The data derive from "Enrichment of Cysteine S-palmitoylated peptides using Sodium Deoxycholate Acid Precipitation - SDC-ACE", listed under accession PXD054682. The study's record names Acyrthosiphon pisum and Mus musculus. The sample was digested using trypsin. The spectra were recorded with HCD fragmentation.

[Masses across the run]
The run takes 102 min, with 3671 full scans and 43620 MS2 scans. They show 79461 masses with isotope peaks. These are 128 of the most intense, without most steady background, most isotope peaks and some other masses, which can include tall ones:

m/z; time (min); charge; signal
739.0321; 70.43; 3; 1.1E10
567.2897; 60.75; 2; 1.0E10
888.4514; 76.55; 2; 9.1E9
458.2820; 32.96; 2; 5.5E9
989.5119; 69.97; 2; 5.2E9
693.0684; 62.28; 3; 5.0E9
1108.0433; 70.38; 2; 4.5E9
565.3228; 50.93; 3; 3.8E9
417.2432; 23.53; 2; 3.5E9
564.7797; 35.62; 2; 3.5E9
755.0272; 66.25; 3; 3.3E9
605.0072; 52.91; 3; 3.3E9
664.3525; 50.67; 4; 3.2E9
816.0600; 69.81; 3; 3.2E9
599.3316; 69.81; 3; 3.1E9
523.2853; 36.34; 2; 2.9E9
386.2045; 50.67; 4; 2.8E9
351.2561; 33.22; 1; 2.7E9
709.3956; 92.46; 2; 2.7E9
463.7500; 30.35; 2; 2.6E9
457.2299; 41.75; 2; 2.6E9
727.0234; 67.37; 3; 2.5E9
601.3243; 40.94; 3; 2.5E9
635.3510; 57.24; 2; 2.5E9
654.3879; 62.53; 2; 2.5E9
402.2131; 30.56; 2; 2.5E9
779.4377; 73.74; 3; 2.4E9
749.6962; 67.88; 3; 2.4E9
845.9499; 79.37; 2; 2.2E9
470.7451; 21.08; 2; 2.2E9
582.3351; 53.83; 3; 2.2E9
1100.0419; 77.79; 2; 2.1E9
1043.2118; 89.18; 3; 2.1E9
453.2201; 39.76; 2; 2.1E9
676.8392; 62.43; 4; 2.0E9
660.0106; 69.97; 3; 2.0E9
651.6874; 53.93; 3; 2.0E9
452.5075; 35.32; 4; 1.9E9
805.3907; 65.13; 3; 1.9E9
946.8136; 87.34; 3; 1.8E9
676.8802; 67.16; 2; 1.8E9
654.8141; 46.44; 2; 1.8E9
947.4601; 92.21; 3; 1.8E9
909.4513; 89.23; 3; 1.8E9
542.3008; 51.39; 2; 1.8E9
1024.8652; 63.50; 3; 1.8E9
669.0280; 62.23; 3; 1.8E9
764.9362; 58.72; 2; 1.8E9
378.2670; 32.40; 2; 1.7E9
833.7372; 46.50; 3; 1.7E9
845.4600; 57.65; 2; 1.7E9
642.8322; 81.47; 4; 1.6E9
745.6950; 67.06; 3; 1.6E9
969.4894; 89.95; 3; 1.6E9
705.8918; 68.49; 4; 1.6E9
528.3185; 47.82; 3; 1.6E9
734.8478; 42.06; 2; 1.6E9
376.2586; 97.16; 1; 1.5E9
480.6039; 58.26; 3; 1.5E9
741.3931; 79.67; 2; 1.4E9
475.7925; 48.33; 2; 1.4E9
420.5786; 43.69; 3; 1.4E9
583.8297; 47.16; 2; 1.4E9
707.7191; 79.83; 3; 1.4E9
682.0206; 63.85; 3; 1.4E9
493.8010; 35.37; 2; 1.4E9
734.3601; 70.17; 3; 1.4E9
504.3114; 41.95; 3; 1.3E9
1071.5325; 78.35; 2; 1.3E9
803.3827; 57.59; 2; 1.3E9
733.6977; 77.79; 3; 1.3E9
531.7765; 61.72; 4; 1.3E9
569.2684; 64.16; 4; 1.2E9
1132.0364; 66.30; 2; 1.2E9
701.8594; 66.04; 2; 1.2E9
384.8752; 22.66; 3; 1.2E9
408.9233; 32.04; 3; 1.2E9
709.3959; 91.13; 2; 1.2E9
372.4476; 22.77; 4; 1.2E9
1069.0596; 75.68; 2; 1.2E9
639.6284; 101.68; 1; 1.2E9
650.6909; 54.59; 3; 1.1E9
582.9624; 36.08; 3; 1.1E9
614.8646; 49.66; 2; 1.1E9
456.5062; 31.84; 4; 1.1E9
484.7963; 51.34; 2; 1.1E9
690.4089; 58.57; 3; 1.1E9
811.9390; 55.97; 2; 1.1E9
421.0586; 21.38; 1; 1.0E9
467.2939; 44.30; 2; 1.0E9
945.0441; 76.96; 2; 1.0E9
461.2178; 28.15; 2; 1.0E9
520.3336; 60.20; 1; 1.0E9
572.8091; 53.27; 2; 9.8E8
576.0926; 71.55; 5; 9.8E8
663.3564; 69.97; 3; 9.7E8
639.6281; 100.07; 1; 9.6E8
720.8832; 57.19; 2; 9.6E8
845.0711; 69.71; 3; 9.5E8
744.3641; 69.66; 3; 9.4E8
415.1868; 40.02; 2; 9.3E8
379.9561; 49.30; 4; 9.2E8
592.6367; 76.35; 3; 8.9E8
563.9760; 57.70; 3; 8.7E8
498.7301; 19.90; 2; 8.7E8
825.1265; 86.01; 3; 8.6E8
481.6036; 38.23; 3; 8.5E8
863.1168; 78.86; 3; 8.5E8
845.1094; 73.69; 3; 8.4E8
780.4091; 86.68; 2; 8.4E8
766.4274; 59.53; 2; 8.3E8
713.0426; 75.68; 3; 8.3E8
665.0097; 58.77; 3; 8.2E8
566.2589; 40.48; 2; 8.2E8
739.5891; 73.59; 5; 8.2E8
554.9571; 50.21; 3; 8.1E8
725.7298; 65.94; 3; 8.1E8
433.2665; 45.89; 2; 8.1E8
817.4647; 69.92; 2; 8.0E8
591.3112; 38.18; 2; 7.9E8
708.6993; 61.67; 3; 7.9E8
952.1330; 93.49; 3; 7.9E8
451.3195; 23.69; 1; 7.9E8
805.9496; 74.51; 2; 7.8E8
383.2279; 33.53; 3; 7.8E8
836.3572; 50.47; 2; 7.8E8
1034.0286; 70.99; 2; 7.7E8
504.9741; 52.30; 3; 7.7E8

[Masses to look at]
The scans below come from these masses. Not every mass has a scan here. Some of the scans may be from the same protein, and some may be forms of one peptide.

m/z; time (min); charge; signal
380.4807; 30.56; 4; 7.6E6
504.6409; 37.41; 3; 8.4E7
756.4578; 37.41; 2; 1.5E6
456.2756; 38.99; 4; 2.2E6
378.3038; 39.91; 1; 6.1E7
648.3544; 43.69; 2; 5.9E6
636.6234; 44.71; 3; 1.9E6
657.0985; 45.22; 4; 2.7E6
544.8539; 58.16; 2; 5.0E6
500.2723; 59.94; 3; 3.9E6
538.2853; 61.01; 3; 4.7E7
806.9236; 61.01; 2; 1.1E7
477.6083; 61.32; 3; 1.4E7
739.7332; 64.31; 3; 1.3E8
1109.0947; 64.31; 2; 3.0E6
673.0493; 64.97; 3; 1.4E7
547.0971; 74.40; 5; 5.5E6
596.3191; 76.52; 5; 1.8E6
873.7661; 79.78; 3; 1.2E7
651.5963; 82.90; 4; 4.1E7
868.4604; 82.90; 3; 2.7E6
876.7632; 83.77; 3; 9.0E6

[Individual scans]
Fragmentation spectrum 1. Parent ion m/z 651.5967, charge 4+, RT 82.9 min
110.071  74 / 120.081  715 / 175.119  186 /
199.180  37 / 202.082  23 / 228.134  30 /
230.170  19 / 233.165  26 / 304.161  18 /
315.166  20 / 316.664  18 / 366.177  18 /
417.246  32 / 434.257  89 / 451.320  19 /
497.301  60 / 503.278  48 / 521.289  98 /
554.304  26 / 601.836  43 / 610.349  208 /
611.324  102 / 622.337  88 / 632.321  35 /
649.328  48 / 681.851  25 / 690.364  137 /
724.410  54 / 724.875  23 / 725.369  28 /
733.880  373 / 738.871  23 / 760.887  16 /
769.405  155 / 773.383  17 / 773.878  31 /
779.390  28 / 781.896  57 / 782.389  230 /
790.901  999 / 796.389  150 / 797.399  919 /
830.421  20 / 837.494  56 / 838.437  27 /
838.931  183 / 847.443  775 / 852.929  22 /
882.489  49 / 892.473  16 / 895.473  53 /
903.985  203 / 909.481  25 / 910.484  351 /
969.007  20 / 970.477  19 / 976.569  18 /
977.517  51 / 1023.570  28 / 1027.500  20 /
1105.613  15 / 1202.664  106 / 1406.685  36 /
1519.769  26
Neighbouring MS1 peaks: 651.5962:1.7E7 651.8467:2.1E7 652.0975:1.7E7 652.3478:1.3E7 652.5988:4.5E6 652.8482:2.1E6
Assignments:
790.901 y13++
797.399 b4
847.443 y14++
120.081 F immonium
733.880 y12++
910.484 b5
782.389 y13-NH3++
610.349 y10++
903.985 y15++
175.119 y1
838.931 y14-NH3++
769.405 a4
690.364 y11++
1202.664 y10-NH3
611.324 y5
521.289 b2
434.257 b1
622.337 a3
110.071 H immonium
497.301 y8++
781.896 y13-H2O++
837.494 y7
724.410 y6
895.473 y15-NH3++
977.517 y16++
882.489 a5
503.278 b2-H2O
601.836 y10-NH3++
632.321 b3-H2O
417.246 y3
228.134 internal LN
779.390 b4-H2O
1023.570 b6
725.369 y12-NH3++
838.437 y14-H2O++
554.304 y4
681.851 y11-NH3++
202.082 internal NS
724.875 y12-H2O++
969.007 y16-NH3++
315.166 internal LNS
976.569 y8-NH3
304.161 y2
892.473 b5-H2O
1105.613 y9-NH3
Candidates:
#1 [+304.2071]-ESEFLLNSC[+57.0215]PERLLGHLER (confident)
Source protein: IgG receptor FcRn large subunit p51 (Fcgrt, Q61559)

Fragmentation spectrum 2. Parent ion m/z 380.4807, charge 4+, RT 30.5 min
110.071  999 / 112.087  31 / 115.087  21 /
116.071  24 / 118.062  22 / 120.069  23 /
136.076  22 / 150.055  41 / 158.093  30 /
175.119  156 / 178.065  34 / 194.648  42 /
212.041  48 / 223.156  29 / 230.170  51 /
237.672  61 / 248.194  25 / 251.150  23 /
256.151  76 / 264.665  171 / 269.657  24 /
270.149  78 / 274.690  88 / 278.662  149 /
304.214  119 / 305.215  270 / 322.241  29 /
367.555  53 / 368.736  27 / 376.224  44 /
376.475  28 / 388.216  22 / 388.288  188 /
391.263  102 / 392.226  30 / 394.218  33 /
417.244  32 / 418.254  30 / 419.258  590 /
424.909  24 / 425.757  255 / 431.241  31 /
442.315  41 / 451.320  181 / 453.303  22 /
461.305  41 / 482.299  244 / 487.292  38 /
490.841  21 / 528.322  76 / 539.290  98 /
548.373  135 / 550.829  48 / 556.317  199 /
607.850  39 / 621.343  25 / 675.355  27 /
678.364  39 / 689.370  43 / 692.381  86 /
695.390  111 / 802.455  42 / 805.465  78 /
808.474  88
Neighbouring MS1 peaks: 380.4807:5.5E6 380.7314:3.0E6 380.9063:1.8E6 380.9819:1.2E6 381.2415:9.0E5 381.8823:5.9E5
Assignments:
110.071 H immonium
419.258 b1
305.215 cleaved tag
425.757 y4++
482.299 y5++
556.317 b2
175.119 y1
278.662 b2++
304.214 y2++
391.263 a1
539.290 b2-NH3
270.149 b2-NH3++
528.322 a2
367.555 y6+++
550.829 y6++
376.224 prec-NH3++++
417.244 y4-NH3++
112.087 R-NH3 immonium
392.226 b4++
158.093 y1-NH3
223.156 internal HL-CO
376.475 prec-NH3++++ M+1
368.736 y3++
269.657 b2-H2O++
251.150 internal HL
Candidates:
#1 [+304.2071]-NHLNEK[+304.2071]R (confident)
Source protein: Required for meiotic nuclear division protein 1 homolog (Rmnd1, Q8CI78)

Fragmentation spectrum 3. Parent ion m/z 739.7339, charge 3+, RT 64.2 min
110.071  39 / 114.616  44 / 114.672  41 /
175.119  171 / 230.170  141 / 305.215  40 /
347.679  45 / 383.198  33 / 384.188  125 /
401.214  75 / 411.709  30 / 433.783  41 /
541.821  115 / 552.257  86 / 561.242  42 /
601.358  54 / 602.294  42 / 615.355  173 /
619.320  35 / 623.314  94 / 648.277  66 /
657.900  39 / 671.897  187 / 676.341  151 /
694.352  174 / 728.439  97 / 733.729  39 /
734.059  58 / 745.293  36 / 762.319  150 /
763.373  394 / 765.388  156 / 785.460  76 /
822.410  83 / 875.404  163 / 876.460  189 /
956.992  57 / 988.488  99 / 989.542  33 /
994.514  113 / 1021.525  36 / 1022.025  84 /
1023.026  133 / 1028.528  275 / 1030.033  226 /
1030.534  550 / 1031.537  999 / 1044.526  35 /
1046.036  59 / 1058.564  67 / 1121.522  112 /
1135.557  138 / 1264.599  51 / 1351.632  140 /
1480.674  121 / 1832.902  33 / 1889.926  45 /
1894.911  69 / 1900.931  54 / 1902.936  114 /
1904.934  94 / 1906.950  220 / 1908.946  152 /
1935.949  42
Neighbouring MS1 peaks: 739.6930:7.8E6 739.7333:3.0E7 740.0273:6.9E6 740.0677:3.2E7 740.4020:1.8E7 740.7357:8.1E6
Assignments:
671.897 b6++
615.355 b5++
175.119 y1
875.404 y7
762.319 y6
1351.632 y11
1135.557 y9
384.188 y3-NH3
1480.674 y12
541.821 b4++
988.488 y8
728.439 b7++
785.460 b8++
401.214 y3
648.277 y5
734.059 prec-NH3+++
1264.599 y10
561.242 y4
433.783 b2++
305.215 cleaved tag
733.729 prec-H2O+++
745.293 y6-NH3
Candidates:
#1 [+304.2071]-K[+304.2071]ESEFLLNSC[+57.0215]PER (confident)
Source protein: IgG receptor FcRn large subunit p51 (Fcgrt, Q61559)

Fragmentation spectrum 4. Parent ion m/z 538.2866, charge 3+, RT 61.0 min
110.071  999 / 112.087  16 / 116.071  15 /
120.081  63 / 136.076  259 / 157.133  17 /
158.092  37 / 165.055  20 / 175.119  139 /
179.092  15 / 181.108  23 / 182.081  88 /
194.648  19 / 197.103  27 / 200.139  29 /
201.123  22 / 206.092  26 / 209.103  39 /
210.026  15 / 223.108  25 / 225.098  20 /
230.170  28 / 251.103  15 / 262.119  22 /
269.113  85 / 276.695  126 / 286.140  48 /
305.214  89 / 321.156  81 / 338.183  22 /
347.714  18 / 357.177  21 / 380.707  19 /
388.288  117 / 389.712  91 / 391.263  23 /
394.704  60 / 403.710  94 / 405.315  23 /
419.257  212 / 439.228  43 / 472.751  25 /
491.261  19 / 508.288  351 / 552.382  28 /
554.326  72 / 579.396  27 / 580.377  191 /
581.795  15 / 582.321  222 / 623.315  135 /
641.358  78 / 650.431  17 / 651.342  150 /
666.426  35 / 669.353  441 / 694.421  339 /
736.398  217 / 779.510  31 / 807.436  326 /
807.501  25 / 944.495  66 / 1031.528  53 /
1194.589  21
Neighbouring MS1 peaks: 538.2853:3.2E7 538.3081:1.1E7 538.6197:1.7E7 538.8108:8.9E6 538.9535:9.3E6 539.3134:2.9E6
Assignments:
110.071 H immonium
669.353 b3
508.288 y4
807.436 y7
136.076 Y immonium
582.321 b2
736.398 y6
419.257 b1
651.342 b3-H2O
175.119 y1
623.315 y5
403.710 b4++
305.214 cleaved tag
321.156 y2-NH3
641.358 a3
554.326 a2
944.495 y8
394.704 b4-H2O++
1031.528 y9
286.140 internal LDG
439.228 b5++
209.103 internal HA
158.092 y1-NH3
197.103 internal SH-CO
472.751 y8++
223.108 internal YS-CO
181.108 internal HA-CO
391.263 a1
338.183 y2
357.177 internal ALDG
1194.589 y10
225.098 internal SH
491.261 y4-NH3
112.087 R-NH3 immonium
251.103 internal YS
581.795 b8++
Candidates:
#1 [+304.2071]-NYSHALDGLYR (confident)
Source protein: Mitochondrial dicarboxylate carrier (Slc25a10, Q9QZD8)

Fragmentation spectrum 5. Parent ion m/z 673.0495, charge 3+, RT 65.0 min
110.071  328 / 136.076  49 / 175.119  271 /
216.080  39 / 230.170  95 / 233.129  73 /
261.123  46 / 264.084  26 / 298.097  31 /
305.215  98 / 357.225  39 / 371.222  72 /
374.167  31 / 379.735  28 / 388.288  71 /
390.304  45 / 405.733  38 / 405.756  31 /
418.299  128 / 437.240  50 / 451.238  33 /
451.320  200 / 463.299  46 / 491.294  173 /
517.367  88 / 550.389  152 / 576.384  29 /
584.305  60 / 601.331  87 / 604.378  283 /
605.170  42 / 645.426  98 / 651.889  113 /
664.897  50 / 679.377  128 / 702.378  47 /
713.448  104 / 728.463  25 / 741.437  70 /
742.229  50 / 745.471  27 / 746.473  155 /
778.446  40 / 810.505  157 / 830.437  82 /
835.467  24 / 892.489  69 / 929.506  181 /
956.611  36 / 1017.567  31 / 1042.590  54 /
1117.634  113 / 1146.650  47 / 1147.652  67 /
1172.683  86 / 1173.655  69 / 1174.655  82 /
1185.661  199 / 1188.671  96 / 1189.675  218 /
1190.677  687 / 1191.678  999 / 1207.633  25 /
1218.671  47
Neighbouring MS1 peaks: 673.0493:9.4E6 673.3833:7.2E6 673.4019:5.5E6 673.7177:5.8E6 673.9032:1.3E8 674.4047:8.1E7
Assignments:
451.320 y1
810.505 y4
550.389 y2
679.377 b3
713.448 y3
305.215 cleaved tag
892.489 b6
136.076 Y immonium
778.446 b4
405.756 y4++
1207.633 b9
835.467 b5
Candidates:
#1 K[+304.2071]MDVGGLSDPYVK[+304.2071] (likely)
#2 [+304.2071]-KMDVGGLSDPYVK[+304.2071] (unlikely)
Source protein: Synaptotagmin-2 (Syt2, P46097) (or a close relative)

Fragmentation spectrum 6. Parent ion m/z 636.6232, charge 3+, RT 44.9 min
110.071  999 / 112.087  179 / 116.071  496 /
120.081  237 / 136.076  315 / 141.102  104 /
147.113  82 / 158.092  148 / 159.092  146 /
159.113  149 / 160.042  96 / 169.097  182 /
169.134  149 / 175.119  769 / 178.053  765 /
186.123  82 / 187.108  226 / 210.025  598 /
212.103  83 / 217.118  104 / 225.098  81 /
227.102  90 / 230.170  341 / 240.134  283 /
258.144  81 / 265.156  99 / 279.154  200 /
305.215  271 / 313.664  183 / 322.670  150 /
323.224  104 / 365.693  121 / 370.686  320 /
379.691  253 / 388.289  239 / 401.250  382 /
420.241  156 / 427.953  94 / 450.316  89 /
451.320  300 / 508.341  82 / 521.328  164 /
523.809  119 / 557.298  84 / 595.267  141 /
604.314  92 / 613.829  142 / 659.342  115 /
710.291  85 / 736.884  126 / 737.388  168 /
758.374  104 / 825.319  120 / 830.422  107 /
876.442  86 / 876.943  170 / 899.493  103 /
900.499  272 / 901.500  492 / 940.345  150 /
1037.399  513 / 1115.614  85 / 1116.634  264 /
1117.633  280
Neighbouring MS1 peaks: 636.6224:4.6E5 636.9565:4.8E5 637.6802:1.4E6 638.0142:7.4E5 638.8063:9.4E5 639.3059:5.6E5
Assignments:
110.071 H immonium
175.119 y1
1037.399 y8
370.686 b4-H2O++
136.076 Y immonium
305.215 cleaved tag
379.691 b4++
279.154 b2++
313.664 b3-H2O++
112.087 R-NH3 immonium
420.241 b1
322.670 b3++
940.345 y7
158.092 y1-NH3
595.267 y4
825.319 y6
758.374 b4
710.291 y5
557.298 b2
Candidates:
#1 [+304.2071]-DHSNLPDDDYC[+57.0215]PR (confident)
Source protein: Tyrosine-protein kinase BAZ1B (Baz1b, Q9Z277)

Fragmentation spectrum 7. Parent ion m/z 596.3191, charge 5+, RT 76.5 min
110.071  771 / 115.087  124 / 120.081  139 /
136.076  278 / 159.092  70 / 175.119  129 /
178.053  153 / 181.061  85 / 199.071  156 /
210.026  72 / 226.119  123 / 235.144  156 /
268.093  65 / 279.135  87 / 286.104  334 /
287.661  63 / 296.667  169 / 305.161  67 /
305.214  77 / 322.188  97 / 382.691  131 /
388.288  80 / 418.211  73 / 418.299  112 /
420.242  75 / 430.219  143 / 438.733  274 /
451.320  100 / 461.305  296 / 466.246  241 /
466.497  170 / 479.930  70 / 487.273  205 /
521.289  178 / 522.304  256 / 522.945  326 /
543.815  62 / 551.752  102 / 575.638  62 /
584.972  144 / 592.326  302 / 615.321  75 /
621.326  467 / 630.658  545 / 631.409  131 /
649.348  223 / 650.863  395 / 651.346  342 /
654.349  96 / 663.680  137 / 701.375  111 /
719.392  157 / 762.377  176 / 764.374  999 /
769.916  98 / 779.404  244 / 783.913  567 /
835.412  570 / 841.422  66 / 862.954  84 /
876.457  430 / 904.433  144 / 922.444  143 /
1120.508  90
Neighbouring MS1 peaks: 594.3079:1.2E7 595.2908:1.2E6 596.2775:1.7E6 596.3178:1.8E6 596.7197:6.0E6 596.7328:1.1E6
Assignments:
110.071 H immonium
783.913 b11++
630.658 b13+++
876.457 y7
650.863 b9++
651.346 y5
522.945 b11+++
438.733 y7++
522.304 y4
779.404 y6
487.273 b6++
762.377 y6-NH3
719.392 b10++
584.972 b12+++
430.219 y7-NH3++
120.081 F immonium
663.680 b14+++
175.119 y1
226.119 internal PQ
701.375 b15+++
322.188 y2
305.214 cleaved tag
479.930 b10+++
159.092 W immonium
305.161 y2-NH3
543.815 b7++
Candidates:
#1 [+304.2071]-TRPAQDLVDHEWHVLPQESIFR (confident)
Source protein: Acetylcholinesterase (Ache, P21836)

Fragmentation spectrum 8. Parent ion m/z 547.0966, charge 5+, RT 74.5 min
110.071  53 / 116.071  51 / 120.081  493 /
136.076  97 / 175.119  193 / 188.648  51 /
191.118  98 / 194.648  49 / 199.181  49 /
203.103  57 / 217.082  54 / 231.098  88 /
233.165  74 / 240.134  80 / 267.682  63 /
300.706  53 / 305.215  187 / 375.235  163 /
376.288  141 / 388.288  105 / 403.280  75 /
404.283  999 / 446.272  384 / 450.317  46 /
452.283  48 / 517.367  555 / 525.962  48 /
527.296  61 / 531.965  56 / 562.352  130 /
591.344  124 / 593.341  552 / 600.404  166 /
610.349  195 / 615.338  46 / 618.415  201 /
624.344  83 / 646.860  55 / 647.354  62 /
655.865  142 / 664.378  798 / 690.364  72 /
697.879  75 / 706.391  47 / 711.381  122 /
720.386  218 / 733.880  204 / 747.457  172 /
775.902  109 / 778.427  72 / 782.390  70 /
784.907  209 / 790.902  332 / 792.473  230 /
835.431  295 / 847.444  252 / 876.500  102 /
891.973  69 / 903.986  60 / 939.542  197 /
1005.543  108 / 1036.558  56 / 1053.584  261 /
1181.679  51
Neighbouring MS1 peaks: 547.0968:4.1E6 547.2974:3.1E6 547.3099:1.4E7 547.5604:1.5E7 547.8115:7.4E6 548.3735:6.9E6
Compared with scan 1, the neutral mass is about 128.09 Da heavier. The peaks in common include scan 1's y1, y10++, y11++, y12++, y13++, y14++ and y15++. Shifted by that mass: that scan's b1 to 562.352 (b2 here).
Assignments:
120.081 F immonium
790.902 y13++
847.444 y14++
733.880 y12++
610.349 y10++
175.119 y1
305.215 cleaved tag
562.352 b2
690.364 y11++
778.427 b4
782.390 y13-NH3++
903.986 y15++
110.071 H immonium
Candidates:
#1 K[+304.2071]ESEFLLNSC[+57.0215]PERLLGHLER (probable)
Source protein: IgG receptor FcRn large subunit p51 (Fcgrt, Q61559)

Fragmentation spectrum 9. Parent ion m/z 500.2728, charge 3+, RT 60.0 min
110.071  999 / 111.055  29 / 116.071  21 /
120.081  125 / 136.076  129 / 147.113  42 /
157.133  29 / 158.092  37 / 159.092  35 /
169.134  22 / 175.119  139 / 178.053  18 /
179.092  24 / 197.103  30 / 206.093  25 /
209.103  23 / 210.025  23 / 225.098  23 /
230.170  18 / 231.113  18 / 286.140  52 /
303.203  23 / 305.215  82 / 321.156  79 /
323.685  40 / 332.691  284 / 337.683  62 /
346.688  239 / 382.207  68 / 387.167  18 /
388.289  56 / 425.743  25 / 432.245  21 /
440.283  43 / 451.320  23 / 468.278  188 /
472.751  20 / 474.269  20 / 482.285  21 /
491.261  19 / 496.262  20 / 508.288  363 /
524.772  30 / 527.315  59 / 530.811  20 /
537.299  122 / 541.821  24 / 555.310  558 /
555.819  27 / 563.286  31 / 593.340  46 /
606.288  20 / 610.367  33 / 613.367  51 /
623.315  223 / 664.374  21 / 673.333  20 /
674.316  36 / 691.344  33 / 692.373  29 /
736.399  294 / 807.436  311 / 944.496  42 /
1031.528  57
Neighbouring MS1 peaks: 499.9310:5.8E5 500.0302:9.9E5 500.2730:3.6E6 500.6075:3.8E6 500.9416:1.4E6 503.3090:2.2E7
Relative to scan 4, this peptide measures about 114.04 Da lighter. Recurring here: scan 4's y1, y4, y5, y6, y7, y8, y8++ and y9. Moved by the same mass, divided by the ion's charge: scan 4's b2 to 468.278 (b1 here), b3 to 555.310 (b2 here), b4++ to 346.688 (b3++ here), b5++ to 382.207 (b4++ here), b8++ to 524.772 (b7++ here).
Assignments:
110.071 H immonium
555.310 b2
508.288 y4
807.436 y7
736.399 y6
346.688 b3++
623.315 y5
468.278 b1
175.119 y1
136.076 Y immonium
537.299 b2-H2O
305.215 cleaved tag
321.156 y2-NH3
382.207 b4++
337.683 b3-H2O++
527.315 a2
1031.528 y9
286.140 internal LDG
440.283 a1
944.496 y8
158.092 y1-NH3
197.103 internal SH-CO
524.772 b7++
692.373 b3
209.103 internal HA
225.098 internal SH
664.374 a3
496.262 b6++
472.751 y8++
606.288 y5-NH3
491.261 y4-NH3
Candidates:
#1 [+304.2071]-YSHALDGLYR (confident)
Source protein: Mitochondrial dicarboxylate carrier (Slc25a10, Q9QZD8)

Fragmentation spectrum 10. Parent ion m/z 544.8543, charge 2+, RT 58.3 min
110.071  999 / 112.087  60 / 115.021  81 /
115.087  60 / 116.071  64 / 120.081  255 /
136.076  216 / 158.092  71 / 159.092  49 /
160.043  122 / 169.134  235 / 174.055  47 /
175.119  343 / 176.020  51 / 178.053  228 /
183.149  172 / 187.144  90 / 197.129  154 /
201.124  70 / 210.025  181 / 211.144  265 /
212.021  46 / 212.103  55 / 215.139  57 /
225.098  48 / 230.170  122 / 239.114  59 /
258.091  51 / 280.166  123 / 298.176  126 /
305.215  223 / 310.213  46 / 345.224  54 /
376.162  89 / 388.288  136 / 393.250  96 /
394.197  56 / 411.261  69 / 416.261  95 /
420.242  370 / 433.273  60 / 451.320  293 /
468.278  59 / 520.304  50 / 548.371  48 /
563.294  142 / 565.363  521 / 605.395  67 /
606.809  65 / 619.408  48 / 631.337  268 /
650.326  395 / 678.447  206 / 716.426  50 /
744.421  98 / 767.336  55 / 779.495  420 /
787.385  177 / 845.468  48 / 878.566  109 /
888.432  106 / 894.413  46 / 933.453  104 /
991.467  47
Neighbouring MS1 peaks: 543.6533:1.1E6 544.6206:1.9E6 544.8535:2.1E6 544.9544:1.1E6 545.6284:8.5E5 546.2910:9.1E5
Assignments:
565.363 y2
779.495 y4
451.320 y1
211.144 b2
305.215 cleaved tag
678.447 y3
183.149 a2
298.176 internal PVT
280.166 internal PVT-H2O
878.566 y5
393.250 b4-H2O
411.261 b4
310.213 b3
Candidates:
#1 LPVTINK[+304.2071] (probable)
Source protein: AP-2 complex subunit alpha-1 (Ap2a1, P17426)

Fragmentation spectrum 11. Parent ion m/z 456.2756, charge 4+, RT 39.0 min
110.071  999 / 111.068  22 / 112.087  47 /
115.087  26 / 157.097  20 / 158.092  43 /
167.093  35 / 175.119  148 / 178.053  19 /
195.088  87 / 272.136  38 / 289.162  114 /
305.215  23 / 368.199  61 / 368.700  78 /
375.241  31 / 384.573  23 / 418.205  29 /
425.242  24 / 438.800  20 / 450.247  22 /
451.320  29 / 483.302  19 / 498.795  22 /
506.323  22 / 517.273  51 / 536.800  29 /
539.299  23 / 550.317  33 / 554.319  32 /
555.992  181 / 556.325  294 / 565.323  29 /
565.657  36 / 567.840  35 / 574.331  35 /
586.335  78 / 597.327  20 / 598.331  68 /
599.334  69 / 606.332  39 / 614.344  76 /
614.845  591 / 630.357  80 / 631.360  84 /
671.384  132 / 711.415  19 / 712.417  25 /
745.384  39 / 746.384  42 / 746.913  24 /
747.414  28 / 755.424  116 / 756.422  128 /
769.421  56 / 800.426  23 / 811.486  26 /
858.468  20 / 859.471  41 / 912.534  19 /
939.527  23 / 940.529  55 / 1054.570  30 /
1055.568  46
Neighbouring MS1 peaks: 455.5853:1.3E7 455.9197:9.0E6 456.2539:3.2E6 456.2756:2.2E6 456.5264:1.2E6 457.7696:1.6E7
Assignments:
556.325 y6-H2O
175.119 y1
671.384 y7
112.087 R-NH3 immonium
158.092 y1-NH3
567.840 b4-NH3++
574.331 y6
384.573 b4+++
305.215 cleaved tag
800.426 y8
438.800 b2-NH3++
Candidates:
#1 [+304.2071]-RK[+304.2071]EEPGGLATR (probable)
Source protein: RasGAP-activating-like protein 1 (Rasal1, Q9Z268)

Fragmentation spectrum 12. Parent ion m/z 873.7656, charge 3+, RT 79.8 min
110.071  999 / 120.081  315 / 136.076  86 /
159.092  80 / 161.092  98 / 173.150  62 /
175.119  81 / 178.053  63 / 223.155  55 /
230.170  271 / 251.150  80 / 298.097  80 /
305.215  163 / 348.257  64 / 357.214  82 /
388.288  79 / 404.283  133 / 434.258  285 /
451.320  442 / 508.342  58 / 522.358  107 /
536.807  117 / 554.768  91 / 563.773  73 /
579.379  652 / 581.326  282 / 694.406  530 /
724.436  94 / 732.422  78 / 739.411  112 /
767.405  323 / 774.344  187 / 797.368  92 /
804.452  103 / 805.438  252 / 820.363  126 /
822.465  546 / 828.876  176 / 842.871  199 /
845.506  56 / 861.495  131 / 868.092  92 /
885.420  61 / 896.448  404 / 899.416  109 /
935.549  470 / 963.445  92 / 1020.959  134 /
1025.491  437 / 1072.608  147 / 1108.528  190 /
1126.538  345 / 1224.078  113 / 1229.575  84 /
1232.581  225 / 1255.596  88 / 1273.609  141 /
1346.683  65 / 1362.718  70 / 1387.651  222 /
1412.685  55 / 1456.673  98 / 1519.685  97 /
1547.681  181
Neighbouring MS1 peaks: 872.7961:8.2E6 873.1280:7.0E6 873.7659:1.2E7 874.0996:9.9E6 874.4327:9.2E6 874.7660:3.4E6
Assignments:
110.071 H immonium
579.379 y3
822.465 y5
694.406 y4
935.549 y6
451.320 y1
1025.491 b5
896.448 b4
1126.538 b6
767.405 b3
120.081 F immonium
434.258 b1
581.326 b2
805.438 y5-NH3
1387.651 b8
842.871 b10++
1108.528 b6-H2O
1547.681 b9
305.215 cleaved tag
1072.608 y7
1273.609 b7
1020.959 b13++
536.807 y7++
739.411 a3
899.416 b11++
522.358 y2
804.452 y5-H2O
1519.685 a9
868.092 prec-NH3+++
963.445 b12++
1255.596 b7-H2O
159.092 W immonium
251.150 internal HL
298.097 internal C[+57.0215]H
1346.683 y9
223.155 internal HL-CO
Candidates:
#1 [+304.2071]-EFWEETFNC[+57.0215]HLQDGAK[+304.2071] (confident)
Source protein: Extracellular calcium-sensing receptor (Casr, Q9QY96)

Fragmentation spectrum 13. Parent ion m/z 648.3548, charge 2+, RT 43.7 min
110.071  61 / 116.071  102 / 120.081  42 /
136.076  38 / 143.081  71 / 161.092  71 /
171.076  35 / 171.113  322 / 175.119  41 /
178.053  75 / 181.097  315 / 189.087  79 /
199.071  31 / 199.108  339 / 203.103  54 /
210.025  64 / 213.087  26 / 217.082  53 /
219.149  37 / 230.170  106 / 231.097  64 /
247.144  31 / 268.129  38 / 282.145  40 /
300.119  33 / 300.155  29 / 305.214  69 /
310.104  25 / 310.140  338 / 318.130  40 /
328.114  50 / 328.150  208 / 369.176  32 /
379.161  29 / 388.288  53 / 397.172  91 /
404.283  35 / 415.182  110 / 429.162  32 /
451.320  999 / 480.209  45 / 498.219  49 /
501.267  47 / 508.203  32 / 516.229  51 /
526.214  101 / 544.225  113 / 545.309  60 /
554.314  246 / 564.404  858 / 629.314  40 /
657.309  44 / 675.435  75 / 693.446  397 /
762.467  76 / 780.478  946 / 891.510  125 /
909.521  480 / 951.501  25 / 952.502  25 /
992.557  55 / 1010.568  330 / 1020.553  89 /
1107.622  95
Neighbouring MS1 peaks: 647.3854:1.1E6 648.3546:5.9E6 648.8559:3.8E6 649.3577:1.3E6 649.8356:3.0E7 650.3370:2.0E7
Assignments:
451.320 y1
780.478 y4
564.404 y2
909.521 y5
693.446 y3
199.108 internal TP
310.140 internal PTE-H2O
1010.568 y6
171.113 internal TP-CO
181.097 internal TP-H2O
554.314 y7++
328.150 internal PTE
891.510 y5-H2O
544.225 internal PTESE
415.182 internal PTES
1107.622 y7
189.087 b2
762.467 y4-H2O
675.435 y3-H2O
161.092 a2
305.214 cleaved tag
231.097 internal TE
545.309 y7-H2O++
992.557 y6-H2O
203.103 internal TE-CO
217.082 internal ES
516.229 b5
498.219 b5-H2O
657.309 internal PTESEL
318.130 internal TES
282.145 internal TPT-H2O
268.129 b3-H2O
171.076 b2-H2O
300.119 internal TES-H2O
369.176 b4-H2O
199.071 internal ES-H2O
300.155 internal TPT
213.087 internal TE-H2O
Candidates:
#1 STPTESELK[+304.2071] (confident)
Source protein: Trafficking protein particle complex subunit 2-like protein (Trappc2l, Q9JME7)

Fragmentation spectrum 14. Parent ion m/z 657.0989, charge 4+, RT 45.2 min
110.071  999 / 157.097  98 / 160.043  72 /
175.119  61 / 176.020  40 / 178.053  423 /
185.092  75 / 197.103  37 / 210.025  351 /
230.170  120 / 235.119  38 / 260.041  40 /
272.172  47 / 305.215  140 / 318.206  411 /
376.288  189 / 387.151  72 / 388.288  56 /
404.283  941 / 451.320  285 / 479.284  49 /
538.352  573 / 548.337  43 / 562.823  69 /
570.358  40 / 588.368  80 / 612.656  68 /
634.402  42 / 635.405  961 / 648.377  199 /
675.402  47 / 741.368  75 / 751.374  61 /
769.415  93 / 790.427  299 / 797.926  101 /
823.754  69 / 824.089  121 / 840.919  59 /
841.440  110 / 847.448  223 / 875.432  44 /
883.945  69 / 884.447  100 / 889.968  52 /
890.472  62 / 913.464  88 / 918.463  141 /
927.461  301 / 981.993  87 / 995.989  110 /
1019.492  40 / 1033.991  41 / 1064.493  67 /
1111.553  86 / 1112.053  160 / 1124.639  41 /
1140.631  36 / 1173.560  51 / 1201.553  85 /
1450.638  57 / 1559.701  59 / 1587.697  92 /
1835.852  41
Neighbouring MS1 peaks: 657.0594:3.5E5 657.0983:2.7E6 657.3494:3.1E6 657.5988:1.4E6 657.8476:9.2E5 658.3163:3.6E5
Assignments:
110.071 H immonium
635.405 y3
404.283 b1
538.352 y2
318.206 y3++
927.461 b16++
790.427 b5
451.320 y1
847.448 b6
376.288 a1
1112.053 y19++ M+1
305.215 cleaved tag
841.440 y13++
995.989 b17++
797.926 y12++
884.447 b15++ M+1
157.097 internal PS-CO
769.415 y11++
1111.553 y19++
588.368 b3
185.092 internal PS
741.368 y19+++
387.151 internal PSSD
562.823 y8++
883.945 b15++
612.656 y15+++
890.472 y14++ M+1
751.374 b12++
889.968 y14++
675.402 b4
875.432 b15-NH3++
1124.639 y8
570.358 b3-H2O
235.119 internal HP
Candidates:
#1 [+304.2071]-VPSSDGPSGPC[+57.0215]RPPASHPSK[+304.2071] (confident)
Source protein: R3H and coiled-coil domain-containing protein 1 (R3hcc1, Q8BSI6)

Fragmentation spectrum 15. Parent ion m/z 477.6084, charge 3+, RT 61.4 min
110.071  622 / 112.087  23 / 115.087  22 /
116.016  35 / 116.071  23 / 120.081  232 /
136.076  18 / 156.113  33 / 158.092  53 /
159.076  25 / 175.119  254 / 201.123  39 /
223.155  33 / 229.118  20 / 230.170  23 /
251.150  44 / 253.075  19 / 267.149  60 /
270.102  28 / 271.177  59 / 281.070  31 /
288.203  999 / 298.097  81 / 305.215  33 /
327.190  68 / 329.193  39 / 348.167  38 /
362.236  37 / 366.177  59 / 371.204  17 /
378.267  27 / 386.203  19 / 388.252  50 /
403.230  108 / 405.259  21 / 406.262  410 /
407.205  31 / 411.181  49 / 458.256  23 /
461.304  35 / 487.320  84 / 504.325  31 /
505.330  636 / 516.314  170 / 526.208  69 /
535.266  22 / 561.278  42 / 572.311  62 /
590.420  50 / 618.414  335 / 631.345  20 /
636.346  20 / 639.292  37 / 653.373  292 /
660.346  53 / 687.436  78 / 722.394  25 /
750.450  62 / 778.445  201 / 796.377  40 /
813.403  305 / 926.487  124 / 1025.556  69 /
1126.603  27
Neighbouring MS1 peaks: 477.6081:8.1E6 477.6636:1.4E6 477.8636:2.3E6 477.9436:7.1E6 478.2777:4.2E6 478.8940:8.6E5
Assignments:
288.203 y2
505.330 b2
110.071 H immonium
406.262 b1
618.414 b3
813.403 y6
653.373 y5
175.119 y1
778.445 b4
516.314 y4
926.487 y7
403.230 y3
487.320 b2-H2O
298.097 internal C[+57.0215]H
526.208 internal C[+57.0215]HLD
1025.556 y8
327.190 y5++
572.311 b7++
750.450 a4
271.177 y2-NH3
366.177 internal HLD
158.092 y1-NH3
590.420 a3
411.181 internal IC[+57.0215]H
251.150 internal HL
796.377 y6-NH3
201.123 internal LD-CO
305.215 cleaved tag
223.155 internal HL-CO
407.205 y6++
270.102 internal C[+57.0215]H-CO
378.267 a1
112.087 R-NH3 immonium
458.256 b5++
636.346 y5-NH3
229.118 internal LD
386.203 y3-NH3
Candidates:
#1 [+304.2071]-TVIC[+57.0215]HLDIR (confident)
Source protein: R3H and coiled-coil domain-containing protein 1 (R3hcc1, Q8BSI6)

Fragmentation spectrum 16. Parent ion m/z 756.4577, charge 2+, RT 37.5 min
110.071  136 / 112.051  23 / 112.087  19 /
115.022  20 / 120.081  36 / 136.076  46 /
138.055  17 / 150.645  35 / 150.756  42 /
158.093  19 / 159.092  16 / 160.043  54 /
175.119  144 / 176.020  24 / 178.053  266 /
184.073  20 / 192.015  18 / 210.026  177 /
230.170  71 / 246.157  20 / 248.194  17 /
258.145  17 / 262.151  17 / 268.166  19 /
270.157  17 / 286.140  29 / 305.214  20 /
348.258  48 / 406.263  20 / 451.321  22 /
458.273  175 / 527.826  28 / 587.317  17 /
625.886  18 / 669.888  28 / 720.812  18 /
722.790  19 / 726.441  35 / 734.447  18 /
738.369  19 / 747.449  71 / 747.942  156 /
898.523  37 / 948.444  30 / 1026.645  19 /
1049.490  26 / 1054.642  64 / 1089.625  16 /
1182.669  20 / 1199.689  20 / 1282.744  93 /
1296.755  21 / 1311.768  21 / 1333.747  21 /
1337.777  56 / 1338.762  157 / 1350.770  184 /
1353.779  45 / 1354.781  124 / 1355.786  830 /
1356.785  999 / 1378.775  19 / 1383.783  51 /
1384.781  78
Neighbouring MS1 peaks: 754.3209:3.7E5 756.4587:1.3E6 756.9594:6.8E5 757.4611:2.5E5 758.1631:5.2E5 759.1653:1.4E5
Assignments:
458.273 y4
747.942 prec-NH3++
175.119 y1
747.449 prec-H2O++
1054.642 b4
527.826 b4++
406.263 b1
305.214 cleaved tag
158.093 y1-NH3
1026.645 a4
112.087 R-NH3 immonium
625.886 b6++
587.317 y5
262.151 y2
1089.625 y7-NH3
Candidates:
#1 [+304.2071]-TSK[+304.2071]EPVSR (confident)
Source protein: AP-2 complex subunit alpha-1 (Ap2a1, P17426)

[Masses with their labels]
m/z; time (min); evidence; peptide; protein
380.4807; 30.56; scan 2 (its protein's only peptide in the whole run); [+304.2071]-NHLNEK[+304.2071]R; Rmnd1 (rests on one peptide)
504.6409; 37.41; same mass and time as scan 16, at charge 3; [+304.2071]-TSK[+304.2071]EPVSR; Ap2a1
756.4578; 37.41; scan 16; [+304.2071]-TSK[+304.2071]EPVSR; Ap2a1
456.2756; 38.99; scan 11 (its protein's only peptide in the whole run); [+304.2071]-RK[+304.2071]EEPGGLATR; Rasal1 (rests on one peptide)
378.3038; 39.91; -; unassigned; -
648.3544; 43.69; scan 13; STPTESELK[+304.2071]; Trappc2l
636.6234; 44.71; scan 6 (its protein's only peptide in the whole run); [+304.2071]-DHSNLPDDDYC[+57.0215]PR; Baz1b (rests on one peptide)
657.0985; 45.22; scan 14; [+304.2071]-VPSSDGPSGPC[+57.0215]RPPASHPSK[+304.2071]; R3hcc1
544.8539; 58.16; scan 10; LPVTINK[+304.2071]; Ap2a1
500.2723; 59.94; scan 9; [+304.2071]-YSHALDGLYR; Slc25a10
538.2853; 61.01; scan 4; [+304.2071]-NYSHALDGLYR; Slc25a10
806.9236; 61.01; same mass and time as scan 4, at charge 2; [+304.2071]-NYSHALDGLYR; Slc25a10
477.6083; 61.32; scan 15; [+304.2071]-TVIC[+57.0215]HLDIR; R3hcc1
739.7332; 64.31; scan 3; [+304.2071]-K[+304.2071]ESEFLLNSC[+57.0215]PER; Fcgrt
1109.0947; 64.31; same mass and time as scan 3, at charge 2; [+304.2071]-K[+304.2071]ESEFLLNSC[+57.0215]PER; Fcgrt
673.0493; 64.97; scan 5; K[+304.2071]MDVGGLSDPYVK[+304.2071] (site uncertain); Syt2 (or a close relative)
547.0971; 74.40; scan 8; K[+304.2071]ESEFLLNSC[+57.0215]PERLLGHLER; Fcgrt
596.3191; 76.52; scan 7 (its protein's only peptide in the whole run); [+304.2071]-TRPAQDLVDHEWHVLPQESIFR; Ache (rests on one peptide)
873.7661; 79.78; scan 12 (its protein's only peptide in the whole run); [+304.2071]-EFWEETFNC[+57.0215]HLQDGAK[+304.2071]; Casr (rests on one peptide)
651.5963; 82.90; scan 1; [+304.2071]-ESEFLLNSC[+57.0215]PERLLGHLER; Fcgrt
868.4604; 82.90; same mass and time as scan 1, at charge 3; [+304.2071]-ESEFLLNSC[+57.0215]PERLLGHLER; Fcgrt
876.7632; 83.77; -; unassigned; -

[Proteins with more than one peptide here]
- Scans 1, 3 and 8: 3 peptides of IgG receptor FcRn large subunit p51 (Fcgrt, Q61559). These scans cover residues 173-192 of its 365 residues.
- Scans 4 and 9: 2 peptides of Mitochondrial dicarboxylate carrier (Slc25a10, Q9QZD8). These scans cover residues 139-149 of its 287 residues.
- Scans 10 and 16: 2 peptides of AP-2 complex subunit alpha-1 (Ap2a1, P17426). These scans cover residues 857-863 and 960-967 of its 977 residues.
- Scans 14 and 15: 2 peptides of R3H and coiled-coil domain-containing protein 1 (R3hcc1, Q8BSI6). These scans cover residues 75-103 of its 488 residues.